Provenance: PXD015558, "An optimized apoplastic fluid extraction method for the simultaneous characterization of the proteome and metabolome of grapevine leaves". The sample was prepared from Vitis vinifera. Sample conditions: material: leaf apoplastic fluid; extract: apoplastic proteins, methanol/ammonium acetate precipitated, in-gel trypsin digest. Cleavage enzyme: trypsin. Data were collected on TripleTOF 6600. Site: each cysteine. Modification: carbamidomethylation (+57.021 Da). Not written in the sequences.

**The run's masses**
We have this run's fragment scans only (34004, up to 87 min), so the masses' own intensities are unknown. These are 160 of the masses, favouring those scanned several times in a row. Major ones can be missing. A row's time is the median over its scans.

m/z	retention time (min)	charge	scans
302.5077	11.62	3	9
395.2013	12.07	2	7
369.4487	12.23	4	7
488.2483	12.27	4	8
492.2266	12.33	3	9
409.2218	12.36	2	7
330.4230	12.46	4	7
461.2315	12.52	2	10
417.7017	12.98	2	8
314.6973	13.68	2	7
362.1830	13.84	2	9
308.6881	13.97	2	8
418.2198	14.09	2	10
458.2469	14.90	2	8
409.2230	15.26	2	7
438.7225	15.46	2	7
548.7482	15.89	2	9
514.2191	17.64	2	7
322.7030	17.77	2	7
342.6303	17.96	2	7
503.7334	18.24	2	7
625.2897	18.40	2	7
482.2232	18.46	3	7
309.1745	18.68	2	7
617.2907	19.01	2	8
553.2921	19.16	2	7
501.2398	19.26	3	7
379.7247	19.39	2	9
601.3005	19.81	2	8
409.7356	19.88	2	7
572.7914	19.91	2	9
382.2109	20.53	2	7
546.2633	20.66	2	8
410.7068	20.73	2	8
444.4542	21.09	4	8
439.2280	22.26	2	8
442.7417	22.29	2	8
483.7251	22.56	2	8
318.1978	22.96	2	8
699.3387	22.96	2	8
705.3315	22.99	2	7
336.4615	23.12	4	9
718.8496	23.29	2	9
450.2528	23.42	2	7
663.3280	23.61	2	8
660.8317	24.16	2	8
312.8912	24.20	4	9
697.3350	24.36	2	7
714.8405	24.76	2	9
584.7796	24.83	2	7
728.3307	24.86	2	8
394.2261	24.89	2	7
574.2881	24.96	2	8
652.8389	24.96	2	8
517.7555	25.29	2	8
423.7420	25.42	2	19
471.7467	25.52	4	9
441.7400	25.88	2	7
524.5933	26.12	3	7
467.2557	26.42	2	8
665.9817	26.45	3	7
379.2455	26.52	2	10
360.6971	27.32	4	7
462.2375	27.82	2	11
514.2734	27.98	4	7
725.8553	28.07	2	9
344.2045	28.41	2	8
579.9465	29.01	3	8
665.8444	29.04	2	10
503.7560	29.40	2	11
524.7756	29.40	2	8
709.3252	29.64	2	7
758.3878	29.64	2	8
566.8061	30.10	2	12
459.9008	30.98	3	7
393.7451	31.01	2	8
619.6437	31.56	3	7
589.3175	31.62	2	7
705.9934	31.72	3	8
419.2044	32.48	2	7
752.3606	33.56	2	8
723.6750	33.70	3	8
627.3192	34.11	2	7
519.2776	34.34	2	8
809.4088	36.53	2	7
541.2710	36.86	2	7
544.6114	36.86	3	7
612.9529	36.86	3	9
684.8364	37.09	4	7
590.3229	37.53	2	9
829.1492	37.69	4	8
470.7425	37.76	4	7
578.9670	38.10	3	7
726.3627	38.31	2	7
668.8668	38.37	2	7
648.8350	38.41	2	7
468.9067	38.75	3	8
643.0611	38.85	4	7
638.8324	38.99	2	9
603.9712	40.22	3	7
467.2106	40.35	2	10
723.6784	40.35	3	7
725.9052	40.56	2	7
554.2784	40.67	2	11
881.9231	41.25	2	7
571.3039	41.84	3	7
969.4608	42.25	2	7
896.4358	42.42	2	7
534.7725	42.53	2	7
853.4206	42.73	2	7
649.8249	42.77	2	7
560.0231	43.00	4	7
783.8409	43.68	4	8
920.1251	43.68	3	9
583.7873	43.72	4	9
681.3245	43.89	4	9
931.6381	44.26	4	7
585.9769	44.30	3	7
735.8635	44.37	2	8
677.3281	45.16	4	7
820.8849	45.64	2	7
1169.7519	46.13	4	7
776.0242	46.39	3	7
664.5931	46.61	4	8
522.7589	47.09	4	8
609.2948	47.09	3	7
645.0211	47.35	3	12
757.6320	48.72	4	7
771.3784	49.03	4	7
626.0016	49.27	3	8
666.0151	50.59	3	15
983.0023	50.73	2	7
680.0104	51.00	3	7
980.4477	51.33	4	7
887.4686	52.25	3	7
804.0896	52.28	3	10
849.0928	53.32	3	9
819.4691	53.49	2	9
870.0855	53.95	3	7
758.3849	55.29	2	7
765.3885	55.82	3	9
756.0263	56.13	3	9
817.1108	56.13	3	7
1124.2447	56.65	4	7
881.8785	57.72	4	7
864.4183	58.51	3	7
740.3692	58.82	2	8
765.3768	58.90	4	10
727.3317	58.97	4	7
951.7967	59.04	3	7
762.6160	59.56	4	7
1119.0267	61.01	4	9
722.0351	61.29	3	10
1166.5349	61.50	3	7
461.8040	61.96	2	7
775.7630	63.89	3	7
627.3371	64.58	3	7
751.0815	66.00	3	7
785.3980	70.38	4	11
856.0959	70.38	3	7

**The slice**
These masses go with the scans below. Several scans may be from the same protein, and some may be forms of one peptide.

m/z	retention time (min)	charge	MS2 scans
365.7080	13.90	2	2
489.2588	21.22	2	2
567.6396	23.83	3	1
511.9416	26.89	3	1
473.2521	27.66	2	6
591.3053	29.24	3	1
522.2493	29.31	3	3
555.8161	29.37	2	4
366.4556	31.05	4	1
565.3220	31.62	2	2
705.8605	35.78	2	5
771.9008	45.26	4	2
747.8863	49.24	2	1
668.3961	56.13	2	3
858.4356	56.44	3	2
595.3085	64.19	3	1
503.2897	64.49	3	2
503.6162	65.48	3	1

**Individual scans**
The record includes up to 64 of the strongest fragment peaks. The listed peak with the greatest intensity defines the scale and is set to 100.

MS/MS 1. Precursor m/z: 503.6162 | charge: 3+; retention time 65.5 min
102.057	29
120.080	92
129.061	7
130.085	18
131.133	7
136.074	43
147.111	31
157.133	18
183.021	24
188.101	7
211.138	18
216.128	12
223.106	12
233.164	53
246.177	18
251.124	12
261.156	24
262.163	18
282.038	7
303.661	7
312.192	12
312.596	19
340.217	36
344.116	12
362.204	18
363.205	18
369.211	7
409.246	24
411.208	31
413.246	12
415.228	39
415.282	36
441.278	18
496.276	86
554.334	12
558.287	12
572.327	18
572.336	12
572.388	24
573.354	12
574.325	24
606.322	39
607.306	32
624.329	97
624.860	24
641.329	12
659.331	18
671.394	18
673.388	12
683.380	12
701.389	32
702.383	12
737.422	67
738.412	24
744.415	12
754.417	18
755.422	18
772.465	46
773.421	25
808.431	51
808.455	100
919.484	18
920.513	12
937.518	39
Peptide call: FITPLQ[Deamidated]ALQSYVK (98%)
Protein: Fibronectin type III-like domain-containing protein (VitviT2T_027185, A0ABY9DQ91)
What each peak is:
102.057	29	unknown
120.080	92	imm F
129.061	7	unknown
130.085	18	y1-NH3
131.133	7	unknown
136.074	43	imm Y
147.111	31	y1
157.133	18	unknown
183.021	24	unknown
188.101	7	unknown
211.138	18	unknown
216.128	12	unknown
223.106	12	unknown
233.164	53	a2
246.177	18	y2
251.124	12	unknown
261.156	24	b2
262.163	18	unknown
282.038	7	unknown
303.661	7	y5-H2O++
312.192	12	ITP internal
312.596	19	unknown
340.217	36	unknown
344.116	12	unknown
362.204	18	b3
363.205	18	unknown
369.211	7	y6++
409.246	24	y3
411.208	31	unknown
413.246	12	unknown
415.228	39	unknown
415.282	36	unknown
441.278	18	unknown
496.276	86	y4
554.334	12	b5-H2O
558.287	12	unknown
572.327	18	unknown
572.336	12	b5
572.388	24	unknown
573.354	12	unknown
574.325	24	y10++
606.322	39	y5-H2O
607.306	32	y5-NH3
624.329	97	y5
624.860	24	y11++
641.329	12	unknown
659.331	18	unknown
671.394	18	unknown
673.388	12	a6
683.380	12	b6-H2O
701.389	32	b6
702.383	12	b6 13C
737.422	67	y6
738.412	24	unknown
744.415	12	unknown
754.417	18	b7-H2O
755.422	18	b7-NH3
772.465	46	unknown
773.421	25	unknown
808.431	51	unknown
808.455	100	y7
919.484	18	y8-H2O
920.513	12	unknown
937.518	39	y8

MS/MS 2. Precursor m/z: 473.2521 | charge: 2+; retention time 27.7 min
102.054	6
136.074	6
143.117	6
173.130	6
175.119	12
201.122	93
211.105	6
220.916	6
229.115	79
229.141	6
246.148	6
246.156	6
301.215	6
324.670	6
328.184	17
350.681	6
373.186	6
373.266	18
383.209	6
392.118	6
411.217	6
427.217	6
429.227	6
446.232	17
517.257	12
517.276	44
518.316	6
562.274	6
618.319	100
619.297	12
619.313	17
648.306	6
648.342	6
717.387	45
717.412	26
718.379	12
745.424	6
Peptide call: DLVTAAEAR (99%)
Protein: alpha-L-fucosidase (VIT_16s0022g02170, F6HAR2)
What each peak is:
102.054	6	imm E
136.074	6	unknown
143.117	6	unknown
173.130	6	unknown
175.119	12	y1
201.122	93	a2
211.105	6	b2-H2O
220.916	6	unknown
229.115	79	b2
229.141	6	unknown
246.148	6	unknown
246.156	6	y2
301.215	6	unknown
324.670	6	unknown
328.184	17	b3
350.681	6	y7-NH3++
373.186	6	unknown
373.266	18	unknown
383.209	6	unknown
392.118	6	unknown
411.217	6	b4-H2O
427.217	6	unknown
429.227	6	b4
446.232	17	y4
517.257	12	unknown
517.276	44	y5
518.316	6	unknown
562.274	6	unknown
618.319	100	y6
619.297	12	unknown
619.313	17	y6 13C
648.306	6	unknown
648.342	6	unknown
717.387	45	y7
717.412	26	unknown
718.379	12	y7 13C
745.424	6	unknown

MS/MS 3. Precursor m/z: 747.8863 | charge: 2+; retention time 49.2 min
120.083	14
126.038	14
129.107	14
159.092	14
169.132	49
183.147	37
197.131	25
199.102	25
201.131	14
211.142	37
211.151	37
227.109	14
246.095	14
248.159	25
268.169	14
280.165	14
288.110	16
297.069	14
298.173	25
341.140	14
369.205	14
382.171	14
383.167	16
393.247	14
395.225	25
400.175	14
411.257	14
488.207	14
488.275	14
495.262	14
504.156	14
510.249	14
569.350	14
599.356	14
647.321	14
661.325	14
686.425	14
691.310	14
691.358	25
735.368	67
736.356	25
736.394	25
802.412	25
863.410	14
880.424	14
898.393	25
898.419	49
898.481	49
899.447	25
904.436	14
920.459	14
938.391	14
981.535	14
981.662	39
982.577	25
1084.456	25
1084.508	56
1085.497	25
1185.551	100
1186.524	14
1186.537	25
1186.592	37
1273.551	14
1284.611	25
Peptide call: LPVTWYPQDFTK (99%)
Protein: Fibronectin type III-like domain-containing protein (VitviT2T_027185, A0ABY9DQ91)
What each peak is:
120.083	14	imm F
126.038	14	unknown
129.107	14	unknown
159.092	14	imm W
169.132	49	unknown
183.147	37	a2
197.131	25	unknown
199.102	25	unknown
201.131	14	unknown
211.142	37	b2
211.151	37	unknown
227.109	14	unknown
246.095	14	unknown
248.159	25	y2
268.169	14	unknown
280.165	14	PVT-H2O internal
288.110	16	unknown
297.069	14	unknown
298.173	25	PVT internal
341.140	14	PQD internal
369.205	14	unknown
382.171	14	unknown
383.167	16	unknown
393.247	14	b4-H2O
395.225	25	y3
400.175	14	unknown
411.257	14	b4
488.207	14	PQDF internal
488.275	14	unknown
495.262	14	unknown
504.156	14	unknown
510.249	14	y4
569.350	14	unknown
599.356	14	unknown
647.321	14	PVTWY internal
661.325	14	unknown
686.425	14	unknown
691.310	14	unknown
691.358	25	unknown
735.368	67	y6
736.356	25	unknown
736.394	25	unknown
802.412	25	unknown
863.410	14	unknown
880.424	14	y7-H2O
898.393	25	unknown
898.419	49	y7
898.481	49	unknown
899.447	25	unknown
904.436	14	unknown
920.459	14	unknown
938.391	14	unknown
981.535	14	unknown
981.662	39	unknown
982.577	25	unknown
1084.456	25	unknown
1084.508	56	y8
1085.497	25	y8 13C
1185.551	100	y9
1186.524	14	unknown
1186.537	25	y9 13C
1186.592	37	unknown
1273.551	14	unknown
1284.611	25	y10

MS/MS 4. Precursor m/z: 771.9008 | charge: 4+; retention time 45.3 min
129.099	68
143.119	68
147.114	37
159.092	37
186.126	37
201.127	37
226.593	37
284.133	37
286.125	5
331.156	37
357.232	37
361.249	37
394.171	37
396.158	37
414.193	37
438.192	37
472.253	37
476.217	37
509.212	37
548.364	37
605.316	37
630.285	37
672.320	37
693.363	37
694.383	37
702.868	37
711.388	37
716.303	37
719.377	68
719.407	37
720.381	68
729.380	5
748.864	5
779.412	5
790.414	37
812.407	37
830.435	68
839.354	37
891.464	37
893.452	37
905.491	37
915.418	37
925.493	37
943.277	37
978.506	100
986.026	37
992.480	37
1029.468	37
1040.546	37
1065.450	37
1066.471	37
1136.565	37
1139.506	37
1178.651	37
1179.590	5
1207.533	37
Peptide call: TSKDPISTLATSGAGKYDLTVSTAGDSVTLK (90%)
Protein: FAS1 domain-containing protein (VitviT2T_023587, A0ABY9DE04)
What each peak is:
129.099	68	unknown
143.119	68	unknown
147.114	37	y1
159.092	37	b3++
186.126	37	unknown
201.127	37	unknown
226.593	37	unknown
284.133	37	unknown
286.125	5	unknown
331.156	37	unknown
357.232	37	unknown
361.249	37	y3
394.171	37	unknown
396.158	37	unknown
414.193	37	b4-H2O
438.192	37	unknown
472.253	37	b9++
476.217	37	unknown
509.212	37	unknown
548.364	37	unknown
605.316	37	unknown
630.285	37	unknown
672.320	37	unknown
693.363	37	unknown
694.383	37	b15++
702.868	37	unknown
711.388	37	b7-H2O
716.303	37	unknown
719.377	68	unknown
719.407	37	y7
720.381	68	unknown
729.380	5	b7
748.864	5	unknown
779.412	5	unknown
790.414	37	y8
812.407	37	b8-H2O
830.435	68	b8
839.354	37	unknown
891.464	37	y9
893.452	37	unknown
905.491	37	unknown
915.418	37	unknown
925.493	37	b9-H2O
943.277	37	unknown
978.506	100	y10
986.026	37	unknown
992.480	37	unknown
1029.468	37	unknown
1040.546	37	unknown
1065.450	37	unknown
1066.471	37	unknown
1136.565	37	unknown
1139.506	37	unknown
1178.651	37	y12
1179.590	5	unknown
1207.533	37	unknown

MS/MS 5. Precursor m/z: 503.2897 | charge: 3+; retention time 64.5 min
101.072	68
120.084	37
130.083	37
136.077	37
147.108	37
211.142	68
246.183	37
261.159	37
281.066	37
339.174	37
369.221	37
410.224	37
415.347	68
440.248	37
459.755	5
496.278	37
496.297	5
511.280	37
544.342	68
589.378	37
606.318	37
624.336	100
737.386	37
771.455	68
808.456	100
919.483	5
Against scan 1, the neutral mass is about 0.98 Da lighter. Recurring here: that scan's b2, y1, y2, y4, y5 and y7.
Peptide call: FITPLQALQSYVK (99%)
Protein: Fibronectin type III-like domain-containing protein (VitviT2T_027185, A0ABY9DQ91)
What each peak is:
101.072	68	imm Q
120.084	37	a1
130.083	37	y1-NH3
136.077	37	imm Y
147.108	37	y1
211.142	68	PL internal
246.183	37	y2
261.159	37	b2
281.066	37	unknown
339.174	37	unknown
369.221	37	y6++
410.224	37	unknown
415.347	68	unknown
440.248	37	TPLQ internal
459.755	5	y8-H2O++
496.278	37	y4
496.297	5	unknown
511.280	37	unknown
544.342	68	unknown
589.378	37	unknown
606.318	37	y5-H2O
624.336	100	y5
737.386	37	unknown
771.455	68	b7
808.456	100	y7
919.483	5	y8-NH3

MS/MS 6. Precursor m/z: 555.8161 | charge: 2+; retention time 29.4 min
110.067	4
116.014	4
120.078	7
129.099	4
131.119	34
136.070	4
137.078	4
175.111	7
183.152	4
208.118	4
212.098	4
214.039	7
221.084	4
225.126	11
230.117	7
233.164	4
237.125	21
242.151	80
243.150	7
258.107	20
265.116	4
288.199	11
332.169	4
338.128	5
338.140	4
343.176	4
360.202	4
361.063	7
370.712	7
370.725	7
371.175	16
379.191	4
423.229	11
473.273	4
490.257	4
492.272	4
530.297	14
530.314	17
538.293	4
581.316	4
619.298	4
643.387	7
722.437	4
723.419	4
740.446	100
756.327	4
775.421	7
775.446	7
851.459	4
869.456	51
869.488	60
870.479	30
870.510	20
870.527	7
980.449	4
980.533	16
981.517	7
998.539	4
Peptide call: IQEPIGLGQR (99%)
Protein: alpha-L-fucosidase (VIT_16s0022g02170, F6HAR2)
What each peak is:
110.067	4	unknown
116.014	4	unknown
120.078	7	unknown
129.099	4	unknown
131.119	34	unknown
136.070	4	unknown
137.078	4	unknown
175.111	7	unknown
183.152	4	unknown
208.118	4	unknown
212.098	4	unknown
214.039	7	unknown
221.084	4	unknown
225.126	11	b2-NH3
230.117	7	QE-CO internal
233.164	4	unknown
237.125	21	unknown
242.151	80	b2
243.150	7	b2 13C
258.107	20	QE internal
265.116	4	unknown
288.199	11	unknown
332.169	4	unknown
338.128	5	unknown
338.140	4	unknown
343.176	4	y3-NH3
360.202	4	y3
361.063	7	unknown
370.712	7	unknown
370.725	7	y7++
371.175	16	unknown
379.191	4	unknown
423.229	11	unknown
473.273	4	y4
490.257	4	y9-H2O++
492.272	4	unknown
530.297	14	y5
530.314	17	unknown
538.293	4	unknown
581.316	4	b5
619.298	4	unknown
643.387	7	y6
722.437	4	unknown
723.419	4	y7-NH3
740.446	100	y7
756.327	4	unknown
775.421	7	unknown
775.446	7	unknown
851.459	4	y8-H2O
869.456	51	unknown
869.488	60	y8
870.479	30	y8 13C
870.510	20	unknown
870.527	7	unknown
980.449	4	unknown
980.533	16	y9-NH3
981.517	7	unknown
998.539	4	unknown

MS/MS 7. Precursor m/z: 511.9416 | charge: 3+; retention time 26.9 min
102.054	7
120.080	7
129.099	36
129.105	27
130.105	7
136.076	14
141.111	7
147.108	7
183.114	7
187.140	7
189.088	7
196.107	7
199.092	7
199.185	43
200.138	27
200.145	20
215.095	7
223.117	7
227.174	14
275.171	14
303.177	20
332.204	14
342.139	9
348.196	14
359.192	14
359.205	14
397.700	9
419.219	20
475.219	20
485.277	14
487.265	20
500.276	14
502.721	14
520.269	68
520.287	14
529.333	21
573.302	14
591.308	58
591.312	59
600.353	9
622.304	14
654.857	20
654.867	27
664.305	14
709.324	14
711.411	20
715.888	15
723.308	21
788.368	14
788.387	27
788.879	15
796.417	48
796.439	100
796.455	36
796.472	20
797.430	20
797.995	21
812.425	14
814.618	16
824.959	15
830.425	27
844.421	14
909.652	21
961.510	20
Peptide call: TSKDPISTLATSGAGK (99%)
Protein: FAS1 domain-containing protein (VitviT2T_023587, A0ABY9DE04)
What each peak is:
102.054	7	unknown
120.080	7	unknown
129.099	36	unknown
129.105	27	y1-H2O
130.105	7	unknown
136.076	14	unknown
141.111	7	unknown
147.108	7	y1
183.114	7	unknown
187.140	7	unknown
189.088	7	b2
196.107	7	unknown
199.092	7	unknown
199.185	43	unknown
200.138	27	unknown
200.145	20	unknown
215.095	7	unknown
223.117	7	unknown
227.174	14	unknown
275.171	14	y3
303.177	20	unknown
332.204	14	y4
342.139	9	unknown
348.196	14	unknown
359.192	14	unknown
359.205	14	unknown
397.700	9	unknown
419.219	20	y5
475.219	20	unknown
485.277	14	unknown
487.265	20	unknown
500.276	14	unknown
502.721	14	unknown
520.269	68	y6
520.287	14	unknown
529.333	21	unknown
573.302	14	y7-H2O
591.308	58	unknown
591.312	59	y7
600.353	9	unknown
622.304	14	unknown
654.857	20	unknown
654.867	27	unknown
664.305	14	unknown
709.324	14	unknown
711.411	20	unknown
715.888	15	unknown
723.308	21	unknown
788.368	14	unknown
788.387	27	y9-NH3
788.879	15	unknown
796.417	48	unknown
796.439	100	unknown
796.455	36	unknown
796.472	20	unknown
797.430	20	unknown
797.995	21	unknown
812.425	14	b8-H2O
814.618	16	unknown
824.959	15	unknown
830.425	27	b8
844.421	14	unknown
909.652	21	unknown
961.510	20	unknown

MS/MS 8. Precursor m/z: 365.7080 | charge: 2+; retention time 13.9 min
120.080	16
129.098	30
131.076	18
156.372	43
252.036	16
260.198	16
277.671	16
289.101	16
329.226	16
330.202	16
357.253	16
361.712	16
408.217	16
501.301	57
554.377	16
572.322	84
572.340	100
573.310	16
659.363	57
Peptide call: ASAGSPIK (95%)
Protein: Fibronectin type III-like domain-containing protein (VitviT2T_027185, A0ABY9DQ91)
What each peak is:
120.080	16	unknown
129.098	30	unknown
131.076	18	unknown
156.372	43	unknown
252.036	16	unknown
260.198	16	y2
277.671	16	y6-H2O++
289.101	16	unknown
329.226	16	unknown
330.202	16	y7++
357.253	16	y3
361.712	16	unknown
408.217	16	unknown
501.301	57	y5
554.377	16	unknown
572.322	84	unknown
572.340	100	y6
573.310	16	unknown
659.363	57	y7

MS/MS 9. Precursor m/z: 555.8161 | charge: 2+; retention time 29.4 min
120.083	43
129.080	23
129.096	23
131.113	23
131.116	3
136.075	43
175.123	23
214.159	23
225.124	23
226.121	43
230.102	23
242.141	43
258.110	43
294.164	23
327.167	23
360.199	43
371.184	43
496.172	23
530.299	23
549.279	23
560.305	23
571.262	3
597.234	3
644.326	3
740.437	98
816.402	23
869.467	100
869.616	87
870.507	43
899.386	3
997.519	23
The same precursor as scan 6 and at about the same time. The peaks in common include scan 6's y3, y5 and y7.
Peptide call: IQEPIGLGQR (99%)
Protein: alpha-L-fucosidase (VIT_16s0022g02170, F6HAR2)
What each peak is:
120.083	43	unknown
129.080	23	unknown
129.096	23	unknown
131.113	23	unknown
131.116	3	unknown
136.075	43	unknown
175.123	23	y1
214.159	23	a2
225.124	23	b2-NH3
226.121	43	unknown
230.102	23	unknown
242.141	43	b2
258.110	43	unknown
294.164	23	unknown
327.167	23	unknown
360.199	43	y3
371.184	43	b3
496.172	23	unknown
530.299	23	y5
549.279	23	unknown
560.305	23	unknown
571.262	3	unknown
597.234	3	unknown
644.326	3	unknown
740.437	98	y7
816.402	23	unknown
869.467	100	y8
869.616	87	unknown
870.507	43	unknown
899.386	3	unknown
997.519	23	y9

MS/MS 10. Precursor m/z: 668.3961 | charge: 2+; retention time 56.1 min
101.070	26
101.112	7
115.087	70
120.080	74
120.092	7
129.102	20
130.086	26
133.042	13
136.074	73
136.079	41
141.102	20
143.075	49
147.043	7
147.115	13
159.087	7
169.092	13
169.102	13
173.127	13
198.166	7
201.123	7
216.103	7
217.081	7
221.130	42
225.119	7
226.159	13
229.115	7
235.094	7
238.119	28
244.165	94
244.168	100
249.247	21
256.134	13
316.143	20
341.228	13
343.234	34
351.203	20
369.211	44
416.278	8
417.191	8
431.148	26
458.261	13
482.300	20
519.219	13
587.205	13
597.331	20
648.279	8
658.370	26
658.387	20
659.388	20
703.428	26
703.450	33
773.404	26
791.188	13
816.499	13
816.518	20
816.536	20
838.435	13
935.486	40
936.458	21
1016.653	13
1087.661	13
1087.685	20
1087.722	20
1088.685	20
Peptide call: TFASLLVSTGVIK (99%)
Protein: FAS1 domain-containing protein (VitviT2T_023587, A0ABY9DE04)
What each peak is:
101.070	26	unknown
101.112	7	unknown
115.087	70	unknown
120.080	74	imm F
120.092	7	unknown
129.102	20	y1-H2O
130.086	26	y1-NH3
133.042	13	unknown
136.074	73	unknown
136.079	41	unknown
141.102	20	unknown
143.075	49	unknown
147.043	7	unknown
147.115	13	y1
159.087	7	unknown
169.092	13	unknown
169.102	13	unknown
173.127	13	unknown
198.166	7	unknown
201.123	7	unknown
216.103	7	unknown
217.081	7	unknown
221.130	42	a2
225.119	7	unknown
226.159	13	unknown
229.115	7	unknown
235.094	7	unknown
238.119	28	unknown
244.165	94	unknown
244.168	100	unknown
249.247	21	unknown
256.134	13	unknown
316.143	20	unknown
341.228	13	unknown
343.234	34	unknown
351.203	20	unknown
369.211	44	unknown
416.278	8	y4
417.191	8	unknown
431.148	26	unknown
458.261	13	unknown
482.300	20	unknown
519.219	13	unknown
587.205	13	unknown
597.331	20	unknown
648.279	8	unknown
658.370	26	unknown
658.387	20	unknown
659.388	20	prec-H2O++
703.428	26	y7
703.450	33	unknown
773.404	26	unknown
791.188	13	unknown
816.499	13	unknown
816.518	20	y8
816.536	20	unknown
838.435	13	unknown
935.486	40	unknown
936.458	21	unknown
1016.653	13	y10
1087.661	13	y11
1087.685	20	unknown
1087.722	20	unknown
1088.685	20	unknown

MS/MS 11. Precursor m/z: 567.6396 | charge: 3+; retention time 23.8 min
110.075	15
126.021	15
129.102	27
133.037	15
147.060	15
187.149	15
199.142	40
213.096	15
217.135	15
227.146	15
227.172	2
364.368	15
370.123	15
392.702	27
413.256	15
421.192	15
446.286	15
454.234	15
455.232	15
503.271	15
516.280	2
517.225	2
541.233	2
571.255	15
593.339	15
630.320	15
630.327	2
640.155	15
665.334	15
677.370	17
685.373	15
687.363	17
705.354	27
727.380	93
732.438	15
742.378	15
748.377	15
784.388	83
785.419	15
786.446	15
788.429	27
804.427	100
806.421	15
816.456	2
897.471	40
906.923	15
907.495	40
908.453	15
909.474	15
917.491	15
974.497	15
Peptide call: GKTM[Oxidation]SLAVIGPNANSPK (90%)
Protein: Fibronectin type III-like domain-containing protein (VitviT2T_027185, A0ABY9DQ91)
What each peak is:
110.075	15	unknown
126.021	15	unknown
129.102	27	y1-H2O
133.037	15	unknown
147.060	15	unknown
187.149	15	unknown
199.142	40	unknown
213.096	15	unknown
217.135	15	unknown
227.146	15	y2-NH3
227.172	2	unknown
364.368	15	unknown
370.123	15	unknown
392.702	27	y8++
413.256	15	unknown
421.192	15	unknown
446.286	15	unknown
454.234	15	unknown
455.232	15	unknown
503.271	15	unknown
516.280	2	y5
517.225	2	unknown
541.233	2	unknown
571.255	15	unknown
593.339	15	b12++
630.320	15	y6
630.327	2	unknown
640.155	15	unknown
665.334	15	unknown
677.370	17	b14-NH3++
685.373	15	unknown
687.363	17	b7-H2O
705.354	27	b7
727.380	93	y7
732.438	15	unknown
742.378	15	unknown
748.377	15	unknown
784.388	83	y8
785.419	15	unknown
786.446	15	b8-H2O
788.429	27	unknown
804.427	100	b8
806.421	15	unknown
816.456	2	unknown
897.471	40	y9
906.923	15	unknown
907.495	40	unknown
908.453	15	unknown
909.474	15	unknown
917.491	15	b9
974.497	15	b10

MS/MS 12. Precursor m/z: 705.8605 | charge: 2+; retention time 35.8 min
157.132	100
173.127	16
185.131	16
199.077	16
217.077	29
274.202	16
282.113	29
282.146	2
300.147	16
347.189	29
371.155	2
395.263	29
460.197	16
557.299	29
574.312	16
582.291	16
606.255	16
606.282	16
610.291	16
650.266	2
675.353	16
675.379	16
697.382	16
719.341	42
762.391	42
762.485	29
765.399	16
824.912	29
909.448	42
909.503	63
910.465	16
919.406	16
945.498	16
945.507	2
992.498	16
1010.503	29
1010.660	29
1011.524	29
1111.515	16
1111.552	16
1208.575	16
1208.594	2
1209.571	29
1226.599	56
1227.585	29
Peptide call: AIDTTFSTNLAEK (99%)
Protein: alpha-L-fucosidase (VIT_16s0022g02170, F6HAR2)
What each peak is:
157.132	100	a2
173.127	16	unknown
185.131	16	b2
199.077	16	unknown
217.077	29	DT internal
274.202	16	unknown
282.113	29	unknown
282.146	2	b3-H2O
300.147	16	b3
347.189	29	y3
371.155	2	unknown
395.263	29	unknown
460.197	16	unknown
557.299	29	y5-NH3
574.312	16	y5
582.291	16	unknown
606.255	16	unknown
606.282	16	unknown
610.291	16	unknown
650.266	2	unknown
675.353	16	unknown
675.379	16	y6
697.382	16	unknown
719.341	42	unknown
762.391	42	y7
762.485	29	unknown
765.399	16	unknown
824.912	29	unknown
909.448	42	y8
909.503	63	unknown
910.465	16	y8 13C
919.406	16	unknown
945.498	16	unknown
945.507	2	unknown
992.498	16	y9-H2O
1010.503	29	y9
1010.660	29	unknown
1011.524	29	unknown
1111.515	16	unknown
1111.552	16	y10
1208.575	16	y11-H2O
1208.594	2	unknown
1209.571	29	y11-NH3
1226.599	56	y11
1227.585	29	y11 13C

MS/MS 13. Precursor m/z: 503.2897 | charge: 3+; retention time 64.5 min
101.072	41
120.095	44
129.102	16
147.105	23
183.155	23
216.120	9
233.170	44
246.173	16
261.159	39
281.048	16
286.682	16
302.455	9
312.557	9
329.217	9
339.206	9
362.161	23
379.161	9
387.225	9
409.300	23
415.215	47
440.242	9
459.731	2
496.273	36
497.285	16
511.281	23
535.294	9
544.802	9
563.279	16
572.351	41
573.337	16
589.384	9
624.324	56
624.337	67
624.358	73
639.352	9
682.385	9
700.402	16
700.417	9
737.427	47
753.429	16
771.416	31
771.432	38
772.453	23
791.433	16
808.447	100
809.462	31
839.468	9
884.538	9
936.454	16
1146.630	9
The same precursor as scan 5 and at about the same time. Shared peaks include that scan's b2, y4, y5 and y7.
Peptide call: FITPLQALQSYVK (99%)
Protein: Fibronectin type III-like domain-containing protein (VitviT2T_027185, A0ABY9DQ91)
What each peak is:
101.072	41	imm Q
120.095	44	unknown
129.102	16	y1-H2O
147.105	23	unknown
183.155	23	unknown
216.120	9	unknown
233.170	44	a2
246.173	16	y2
261.159	39	b2
281.048	16	unknown
286.682	16	unknown
302.455	9	unknown
312.557	9	unknown
329.217	9	unknown
339.206	9	PLQ internal
362.161	23	unknown
379.161	9	QSY internal
387.225	9	unknown
409.300	23	unknown
415.215	47	unknown
440.242	9	unknown
459.731	2	unknown
496.273	36	y4
497.285	16	prec-H2O+++
511.281	23	unknown
535.294	9	unknown
544.802	9	unknown
563.279	16	unknown
572.351	41	b5
573.337	16	unknown
589.384	9	unknown
624.324	56	unknown
624.337	67	y5
624.358	73	y11++
639.352	9	unknown
682.385	9	b6-H2O
700.402	16	b6
700.417	9	unknown
737.427	47	y6
753.429	16	b7-H2O
771.416	31	unknown
771.432	38	b7
772.453	23	unknown
791.433	16	y7-NH3
808.447	100	y7
809.462	31	y7 13C
839.468	9	unknown
884.538	9	b8
936.454	16	unknown
1146.630	9	y10

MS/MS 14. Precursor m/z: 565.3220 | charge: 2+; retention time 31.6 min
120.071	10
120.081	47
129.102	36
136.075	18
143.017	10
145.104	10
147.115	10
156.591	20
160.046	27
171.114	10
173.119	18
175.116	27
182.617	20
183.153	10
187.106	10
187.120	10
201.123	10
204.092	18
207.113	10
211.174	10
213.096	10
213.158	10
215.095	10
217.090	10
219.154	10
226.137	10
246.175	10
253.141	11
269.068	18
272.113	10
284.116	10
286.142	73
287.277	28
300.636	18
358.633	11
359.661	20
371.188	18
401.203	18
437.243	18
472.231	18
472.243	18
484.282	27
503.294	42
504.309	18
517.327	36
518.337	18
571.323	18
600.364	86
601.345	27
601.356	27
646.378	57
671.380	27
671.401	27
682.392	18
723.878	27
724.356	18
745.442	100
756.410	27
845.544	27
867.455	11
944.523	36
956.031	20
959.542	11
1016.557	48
Peptide call: LGDVVEATVVK (90%)
Protein: alpha-L-fucosidase (VIT_16s0022g02170, F6HAR2)
What each peak is:
120.071	10	unknown
120.081	47	unknown
129.102	36	y1-H2O
136.075	18	unknown
143.017	10	unknown
145.104	10	unknown
147.115	10	y1
156.591	20	unknown
160.046	27	unknown
171.114	10	b2
173.119	18	unknown
175.116	27	unknown
182.617	20	unknown
183.153	10	unknown
187.106	10	unknown
187.120	10	unknown
201.123	10	unknown
204.092	18	unknown
207.113	10	unknown
211.174	10	unknown
213.096	10	unknown
213.158	10	unknown
215.095	10	unknown
217.090	10	unknown
219.154	10	unknown
226.137	10	unknown
246.175	10	y2
253.141	11	unknown
269.068	18	unknown
272.113	10	unknown
284.116	10	unknown
286.142	73	b3
287.277	28	unknown
300.636	18	unknown
358.633	11	unknown
359.661	20	unknown
371.188	18	GDVV internal
401.203	18	VEAT internal
437.243	18	unknown
472.231	18	unknown
472.243	18	unknown
484.282	27	b5
503.294	42	unknown
504.309	18	unknown
517.327	36	y5
518.337	18	y5 13C
571.323	18	unknown
600.364	86	unknown
601.345	27	unknown
601.356	27	unknown
646.378	57	y6
671.380	27	unknown
671.401	27	unknown
682.392	18	unknown
723.878	27	unknown
724.356	18	unknown
745.442	100	y7
756.410	27	unknown
845.544	27	unknown
867.455	11	unknown
944.523	36	unknown
956.031	20	unknown
959.542	11	y9
1016.557	48	y10

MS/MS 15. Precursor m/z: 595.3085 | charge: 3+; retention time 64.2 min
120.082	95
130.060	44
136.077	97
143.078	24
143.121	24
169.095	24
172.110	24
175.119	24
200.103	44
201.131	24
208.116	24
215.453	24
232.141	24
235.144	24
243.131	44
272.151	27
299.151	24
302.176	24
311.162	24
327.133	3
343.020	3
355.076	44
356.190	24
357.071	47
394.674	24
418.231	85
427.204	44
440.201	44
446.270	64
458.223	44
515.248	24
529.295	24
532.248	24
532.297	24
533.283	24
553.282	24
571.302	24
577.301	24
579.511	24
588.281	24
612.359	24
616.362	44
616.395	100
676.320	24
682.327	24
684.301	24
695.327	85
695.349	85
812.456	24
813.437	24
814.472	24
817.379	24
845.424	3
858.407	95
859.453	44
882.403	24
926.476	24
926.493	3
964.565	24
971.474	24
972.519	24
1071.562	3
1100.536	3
Peptide call: ELSQLLEIYYNSVGR (90%)
Protein: alpha-L-fucosidase (VIT_16s0022g02170, F6HAR2)
What each peak is:
120.082	95	unknown
130.060	44	unknown
136.077	97	imm Y
143.078	24	unknown
143.121	24	unknown
169.095	24	unknown
172.110	24	unknown
175.119	24	y1
200.103	44	unknown
201.131	24	unknown
208.116	24	unknown
215.453	24	unknown
232.141	24	y2
235.144	24	unknown
243.131	44	b2
272.151	27	unknown
299.151	24	unknown
302.176	24	a3
311.162	24	unknown
327.133	3	unknown
343.020	3	unknown
355.076	44	unknown
356.190	24	unknown
357.071	47	unknown
394.674	24	unknown
418.231	85	y4
427.204	44	unknown
440.201	44	b4-H2O
446.270	64	unknown
458.223	44	b4
515.248	24	y5-NH3
529.295	24	unknown
532.248	24	unknown
532.297	24	y5
533.283	24	unknown
553.282	24	b5-H2O
571.302	24	b5
577.301	24	unknown
579.511	24	unknown
588.281	24	unknown
612.359	24	unknown
616.362	44	unknown
616.395	100	unknown
676.320	24	unknown
682.327	24	unknown
684.301	24	unknown
695.327	85	unknown
695.349	85	y6
812.456	24	unknown
813.437	24	b7
814.472	24	unknown
817.379	24	unknown
845.424	3	unknown
858.407	95	y7
859.453	44	unknown
882.403	24	unknown
926.476	24	unknown
926.493	3	b8
964.565	24	unknown
971.474	24	y8
972.519	24	unknown
1071.562	3	b9-H2O
1100.536	3	y9

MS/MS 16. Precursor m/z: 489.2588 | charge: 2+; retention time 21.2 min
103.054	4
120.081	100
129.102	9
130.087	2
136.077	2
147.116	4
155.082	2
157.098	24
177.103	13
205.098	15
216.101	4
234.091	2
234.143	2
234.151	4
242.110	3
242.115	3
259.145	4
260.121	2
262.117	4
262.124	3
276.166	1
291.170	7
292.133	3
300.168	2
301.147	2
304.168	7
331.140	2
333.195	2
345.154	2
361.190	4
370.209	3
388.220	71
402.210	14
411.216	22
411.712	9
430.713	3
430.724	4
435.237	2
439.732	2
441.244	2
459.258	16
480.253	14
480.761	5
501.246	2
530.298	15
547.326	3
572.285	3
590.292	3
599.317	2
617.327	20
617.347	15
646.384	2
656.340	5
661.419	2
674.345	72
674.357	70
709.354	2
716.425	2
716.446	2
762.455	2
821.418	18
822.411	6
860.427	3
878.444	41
Peptide call: VGFGSAAPGSK (99%)
Protein: FAS1 domain-containing protein (VitviT2T_023587, A0ABY9DE04)
What each peak is:
103.054	4	unknown
120.081	100	imm F
129.102	9	a2
130.087	2	y1-NH3
136.077	2	unknown
147.116	4	y1
155.082	2	PG internal
157.098	24	b2
177.103	13	GF-CO internal
205.098	15	GF internal
216.101	4	GSA internal
234.091	2	unknown
234.143	2	y2
234.151	4	unknown
242.110	3	unknown
242.115	3	PGS internal
259.145	4	unknown
260.121	2	unknown
262.117	4	GFG internal
262.124	3	unknown
276.166	1	a3
291.170	7	y3
292.133	3	FGS internal
300.168	2	y7-H2O++
301.147	2	unknown
304.168	7	b3
331.140	2	unknown
333.195	2	a4
345.154	2	unknown
361.190	4	b4
370.209	3	y4-H2O
388.220	71	y4
402.210	14	y9-H2O++
411.216	22	y9++
411.712	9	y9++ 13C
430.713	3	y10-H2O++
430.724	4	unknown
435.237	2	unknown
439.732	2	y10++
441.244	2	y5-H2O
459.258	16	y5
480.253	14	prec-H2O++
480.761	5	prec-H2O++ 13C
501.246	2	b6-H2O
530.298	15	y6
547.326	3	unknown
572.285	3	b7-H2O
590.292	3	b7
599.317	2	y7-H2O
617.327	20	y7
617.347	15	unknown
646.384	2	unknown
656.340	5	y8-H2O
661.419	2	unknown
674.345	72	y8
674.357	70	unknown
709.354	2	unknown
716.425	2	unknown
716.446	2	unknown
762.455	2	unknown
821.418	18	y9
822.411	6	y9 13C
860.427	3	y10-H2O
878.444	41	y10

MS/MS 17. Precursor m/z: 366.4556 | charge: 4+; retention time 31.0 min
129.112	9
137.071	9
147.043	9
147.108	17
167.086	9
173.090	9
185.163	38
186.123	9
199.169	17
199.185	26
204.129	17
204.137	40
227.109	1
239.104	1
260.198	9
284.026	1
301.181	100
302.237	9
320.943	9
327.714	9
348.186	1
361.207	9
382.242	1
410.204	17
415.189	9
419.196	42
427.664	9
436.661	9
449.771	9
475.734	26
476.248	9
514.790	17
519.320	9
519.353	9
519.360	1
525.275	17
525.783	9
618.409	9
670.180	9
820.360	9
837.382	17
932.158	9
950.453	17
Peptide call: EAHDRLDLVLPGK (99%)
Protein: Fibronectin type III-like domain-containing protein (VitviT2T_027185, A0ABY9DQ91)
What each peak is:
129.112	9	imm R
137.071	9	unknown
147.043	9	unknown
147.108	17	y1
167.086	9	unknown
173.090	9	a2
185.163	38	unknown
186.123	9	y2-H2O
199.169	17	unknown
199.185	26	unknown
204.129	17	unknown
204.137	40	y2
227.109	1	unknown
239.104	1	unknown
260.198	9	unknown
284.026	1	unknown
301.181	100	y3
302.237	9	unknown
320.943	9	unknown
327.714	9	unknown
348.186	1	unknown
361.207	9	unknown
382.242	1	unknown
410.204	17	b7-H2O++
415.189	9	unknown
419.196	42	b7++
427.664	9	unknown
436.661	9	unknown
449.771	9	unknown
475.734	26	b8++
476.248	9	unknown
514.790	17	unknown
519.320	9	unknown
519.353	9	unknown
519.360	1	unknown
525.275	17	b9++
525.783	9	b9++ 13C
618.409	9	unknown
670.180	9	unknown
820.360	9	b7-NH3
837.382	17	b7
932.158	9	unknown
950.453	17	b8

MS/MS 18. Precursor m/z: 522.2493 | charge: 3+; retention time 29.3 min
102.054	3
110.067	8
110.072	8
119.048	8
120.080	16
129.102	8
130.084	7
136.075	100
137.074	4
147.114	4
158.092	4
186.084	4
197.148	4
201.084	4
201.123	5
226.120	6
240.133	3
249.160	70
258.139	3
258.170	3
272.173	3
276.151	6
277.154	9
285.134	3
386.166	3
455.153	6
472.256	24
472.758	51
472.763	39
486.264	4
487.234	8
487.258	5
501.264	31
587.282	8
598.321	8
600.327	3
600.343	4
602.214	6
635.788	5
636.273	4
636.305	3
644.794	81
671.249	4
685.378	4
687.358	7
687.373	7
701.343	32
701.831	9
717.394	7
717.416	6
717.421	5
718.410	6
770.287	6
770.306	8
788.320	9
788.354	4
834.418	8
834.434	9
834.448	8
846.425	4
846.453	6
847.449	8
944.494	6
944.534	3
Peptide call: YIDSDHFSVPQEK (99%)
Protein: DUF642 domain-containing protein (CK203_005282, A0A438KF34)
What each peak is:
102.054	3	imm E
110.067	8	unknown
110.072	8	imm H
119.048	8	unknown
120.080	16	imm F
129.102	8	y1-H2O
130.084	7	y1-NH3
136.075	100	imm Y
137.074	4	unknown
147.114	4	y1
158.092	4	unknown
186.084	4	unknown
197.148	4	unknown
201.084	4	unknown
201.123	5	unknown
226.120	6	PQ internal
240.133	3	unknown
249.160	70	a2
258.139	3	y2-H2O
258.170	3	unknown
272.173	3	unknown
276.151	6	y2
277.154	9	b2
285.134	3	HF internal
386.166	3	unknown
455.153	6	DSDH internal
472.256	24	unknown
472.758	51	unknown
472.763	39	unknown
486.264	4	y8++
487.234	8	unknown
487.258	5	unknown
501.264	31	y4
587.282	8	y10++
598.321	8	unknown
600.327	3	unknown
600.343	4	y5
602.214	6	unknown
635.788	5	y11-H2O++
636.273	4	b11-H2O++
636.305	3	unknown
644.794	81	y11++
671.249	4	unknown
685.378	4	unknown
687.358	7	unknown
687.373	7	y6
701.343	32	y12++
701.831	9	unknown
717.394	7	unknown
717.416	6	unknown
717.421	5	unknown
718.410	6	unknown
770.287	6	unknown
770.306	8	unknown
788.320	9	unknown
788.354	4	unknown
834.418	8	unknown
834.434	9	y7
834.448	8	unknown
846.425	4	unknown
846.453	6	unknown
847.449	8	unknown
944.494	6	unknown
944.534	3	unknown

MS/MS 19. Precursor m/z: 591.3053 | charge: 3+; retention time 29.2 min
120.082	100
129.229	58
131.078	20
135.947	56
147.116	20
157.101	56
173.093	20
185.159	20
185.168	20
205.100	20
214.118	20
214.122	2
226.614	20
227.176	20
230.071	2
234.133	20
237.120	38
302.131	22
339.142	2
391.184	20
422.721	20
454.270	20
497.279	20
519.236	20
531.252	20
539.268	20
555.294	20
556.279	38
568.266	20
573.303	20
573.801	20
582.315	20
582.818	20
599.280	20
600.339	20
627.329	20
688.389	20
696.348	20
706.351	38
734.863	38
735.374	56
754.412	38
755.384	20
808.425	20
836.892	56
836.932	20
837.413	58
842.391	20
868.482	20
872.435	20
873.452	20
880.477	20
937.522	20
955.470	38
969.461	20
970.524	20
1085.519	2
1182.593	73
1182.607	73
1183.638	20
Relative to scan 16, this peptide measures about 794.39 Da heavier. Recurring here: scan 16's b2 and y1. Shifted by that mass, divided by the ion's charge: scan 16's y4 to 1182.593 (y11 here), y9++ to 808.425 (y16++ here), y10++ to 836.932 (y17++ here).
Peptide call: VGFGSAAPGSKLDSSYTK (90%)
Protein: FAS1 domain-containing protein (VitviT2T_023587, A0ABY9DE04)
What each peak is:
120.082	100	imm F
129.229	58	unknown
131.078	20	unknown
135.947	56	unknown
147.116	20	y1
157.101	56	b2
173.093	20	unknown
185.159	20	unknown
185.168	20	unknown
205.100	20	unknown
214.118	20	unknown
214.122	2	unknown
226.614	20	unknown
227.176	20	unknown
230.071	2	unknown
234.133	20	unknown
237.120	38	unknown
302.131	22	unknown
339.142	2	unknown
391.184	20	unknown
422.721	20	unknown
454.270	20	unknown
497.279	20	unknown
519.236	20	b6
531.252	20	unknown
539.268	20	y16+++
555.294	20	unknown
556.279	38	unknown
568.266	20	y5-NH3
573.303	20	unknown
573.801	20	unknown
582.315	20	unknown
582.818	20	y11-H2O++
599.280	20	unknown
600.339	20	unknown
627.329	20	y12++
688.389	20	unknown
696.348	20	unknown
706.351	38	y14++
734.863	38	y15++
735.374	56	y15++ 13C
754.412	38	unknown
755.384	20	unknown
808.425	20	y16++
836.892	56	unknown
836.932	20	y17++
837.413	58	unknown
842.391	20	unknown
868.482	20	unknown
872.435	20	unknown
873.452	20	unknown
880.477	20	unknown
937.522	20	unknown
955.470	38	unknown
969.461	20	unknown
970.524	20	unknown
1085.519	2	y10
1182.593	73	y11
1182.607	73	unknown
1183.638	20	unknown

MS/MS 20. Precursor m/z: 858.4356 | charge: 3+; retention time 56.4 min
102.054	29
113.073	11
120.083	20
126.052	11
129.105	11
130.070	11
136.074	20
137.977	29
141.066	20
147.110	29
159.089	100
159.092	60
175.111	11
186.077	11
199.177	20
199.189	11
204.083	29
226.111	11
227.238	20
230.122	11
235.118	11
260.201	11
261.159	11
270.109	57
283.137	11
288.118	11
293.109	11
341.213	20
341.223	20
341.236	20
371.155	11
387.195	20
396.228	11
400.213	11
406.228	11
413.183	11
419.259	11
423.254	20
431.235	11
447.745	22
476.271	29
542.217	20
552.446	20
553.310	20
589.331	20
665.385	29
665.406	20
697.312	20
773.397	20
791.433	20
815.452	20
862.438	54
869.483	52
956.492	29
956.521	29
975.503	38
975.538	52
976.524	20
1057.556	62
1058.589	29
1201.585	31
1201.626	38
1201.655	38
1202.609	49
Peptide call: GTEVIGPHAIPEWETSGFIEYIK (99%)
Protein: DUF642 domain-containing protein (CK203_005282, A0A438KF34)
What each peak is:
102.054	29	imm E
113.073	11	unknown
120.083	20	imm F
126.052	11	unknown
129.105	11	y1-H2O
130.070	11	unknown
136.074	20	imm Y
137.977	29	unknown
141.066	20	b2-H2O
147.110	29	y1
159.089	100	unknown
159.092	60	imm W
175.111	11	unknown
186.077	11	unknown
199.177	20	unknown
199.189	11	unknown
204.083	29	unknown
226.111	11	unknown
227.238	20	unknown
230.122	11	unknown
235.118	11	PH internal
260.201	11	y2
261.159	11	FI internal
270.109	57	b3-H2O
283.137	11	unknown
288.118	11	b3
293.109	11	EY internal
341.213	20	unknown
341.223	20	unknown
341.236	20	unknown
371.155	11	unknown
387.195	20	b4
396.228	11	unknown
400.213	11	unknown
406.228	11	y3-NH3
413.183	11	PEW internal
419.259	11	unknown
423.254	20	y3
431.235	11	unknown
447.745	22	unknown
476.271	29	unknown
542.217	20	unknown
552.446	20	unknown
553.310	20	unknown
589.331	20	unknown
665.385	29	y5
665.406	20	unknown
697.312	20	unknown
773.397	20	b8-H2O
791.433	20	b8
815.452	20	unknown
862.438	54	b9
869.483	52	y7
956.492	29	unknown
956.521	29	y8
975.503	38	unknown
975.538	52	b10
976.524	20	unknown
1057.556	62	y9
1058.589	29	unknown
1201.585	31	unknown
1201.626	38	b12
1201.655	38	unknown
1202.609	49	b12 13C

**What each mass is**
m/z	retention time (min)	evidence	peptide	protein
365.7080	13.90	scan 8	ASAGSPIK	Fibronectin type III-like domain-containing protein (A0ABY9DQ91)
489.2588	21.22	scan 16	VGFGSAAPGSK	FAS1 domain-containing protein (A0ABY9DE04)
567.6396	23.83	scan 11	GKTM[Oxidation]SLAVIGPNANSPK	Fibronectin type III-like domain-containing protein (A0ABY9DQ91)
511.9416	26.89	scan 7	TSKDPISTLATSGAGK	FAS1 domain-containing protein (A0ABY9DE04)
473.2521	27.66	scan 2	DLVTAAEAR	alpha-L-fucosidase (F6HAR2)
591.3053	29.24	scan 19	VGFGSAAPGSKLDSSYTK	FAS1 domain-containing protein (A0ABY9DE04)
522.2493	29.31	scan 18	YIDSDHFSVPQEK	DUF642 domain-containing protein (A0A438KF34)
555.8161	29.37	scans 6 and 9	IQEPIGLGQR	alpha-L-fucosidase (F6HAR2)
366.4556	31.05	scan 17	EAHDRLDLVLPGK	Fibronectin type III-like domain-containing protein (A0ABY9DQ91)
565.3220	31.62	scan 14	LGDVVEATVVK	alpha-L-fucosidase (F6HAR2)
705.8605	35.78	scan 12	AIDTTFSTNLAEK	alpha-L-fucosidase (F6HAR2)
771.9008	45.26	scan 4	TSKDPISTLATSGAGKYDLTVSTAGDSVTLK	FAS1 domain-containing protein (A0ABY9DE04)
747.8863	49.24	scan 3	LPVTWYPQDFTK	Fibronectin type III-like domain-containing protein (A0ABY9DQ91)
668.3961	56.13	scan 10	TFASLLVSTGVIK	FAS1 domain-containing protein (A0ABY9DE04)
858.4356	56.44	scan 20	GTEVIGPHAIPEWETSGFIEYIK	DUF642 domain-containing protein (A0A438KF34)
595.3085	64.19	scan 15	ELSQLLEIYYNSVGR	alpha-L-fucosidase (F6HAR2)
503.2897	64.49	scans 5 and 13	FITPLQALQSYVK	Fibronectin type III-like domain-containing protein (A0ABY9DQ91)
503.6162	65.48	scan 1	FITPLQ[Deamidated]ALQSYVK	Fibronectin type III-like domain-containing protein (A0ABY9DQ91)

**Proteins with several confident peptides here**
- Scans 1, 3, 5, 8, 11, 13 and 17: 5 peptides of Fibronectin type III-like domain-containing protein (VitviT2T_027185, A0ABY9DQ91). These scans cover residues 417-433, 446-458, 502-514, 582-593 and 708-715 of its 774 residues.
- Scans 2, 6, 9, 12, 14 and 15: 5 peptides of alpha-L-fucosidase (VIT_16s0022g02170, F6HAR2). These scans cover residues 298-312, 342-354, 413-422, 449-459 and 604-612 of its 962 residues.
- Scans 4, 7, 10, 16 and 19: 5 peptides of FAS1 domain-containing protein (VitviT2T_023587, A0ABY9DE04). These scans cover residues 132-149, 196-208 and 264-294 of its 416 residues.
- Scans 18 and 20: 2 peptides of DUF642 domain-containing protein (CK203_005282, A0A438KF34). These scans cover residues 48-70 and 293-305 of its 423 residues.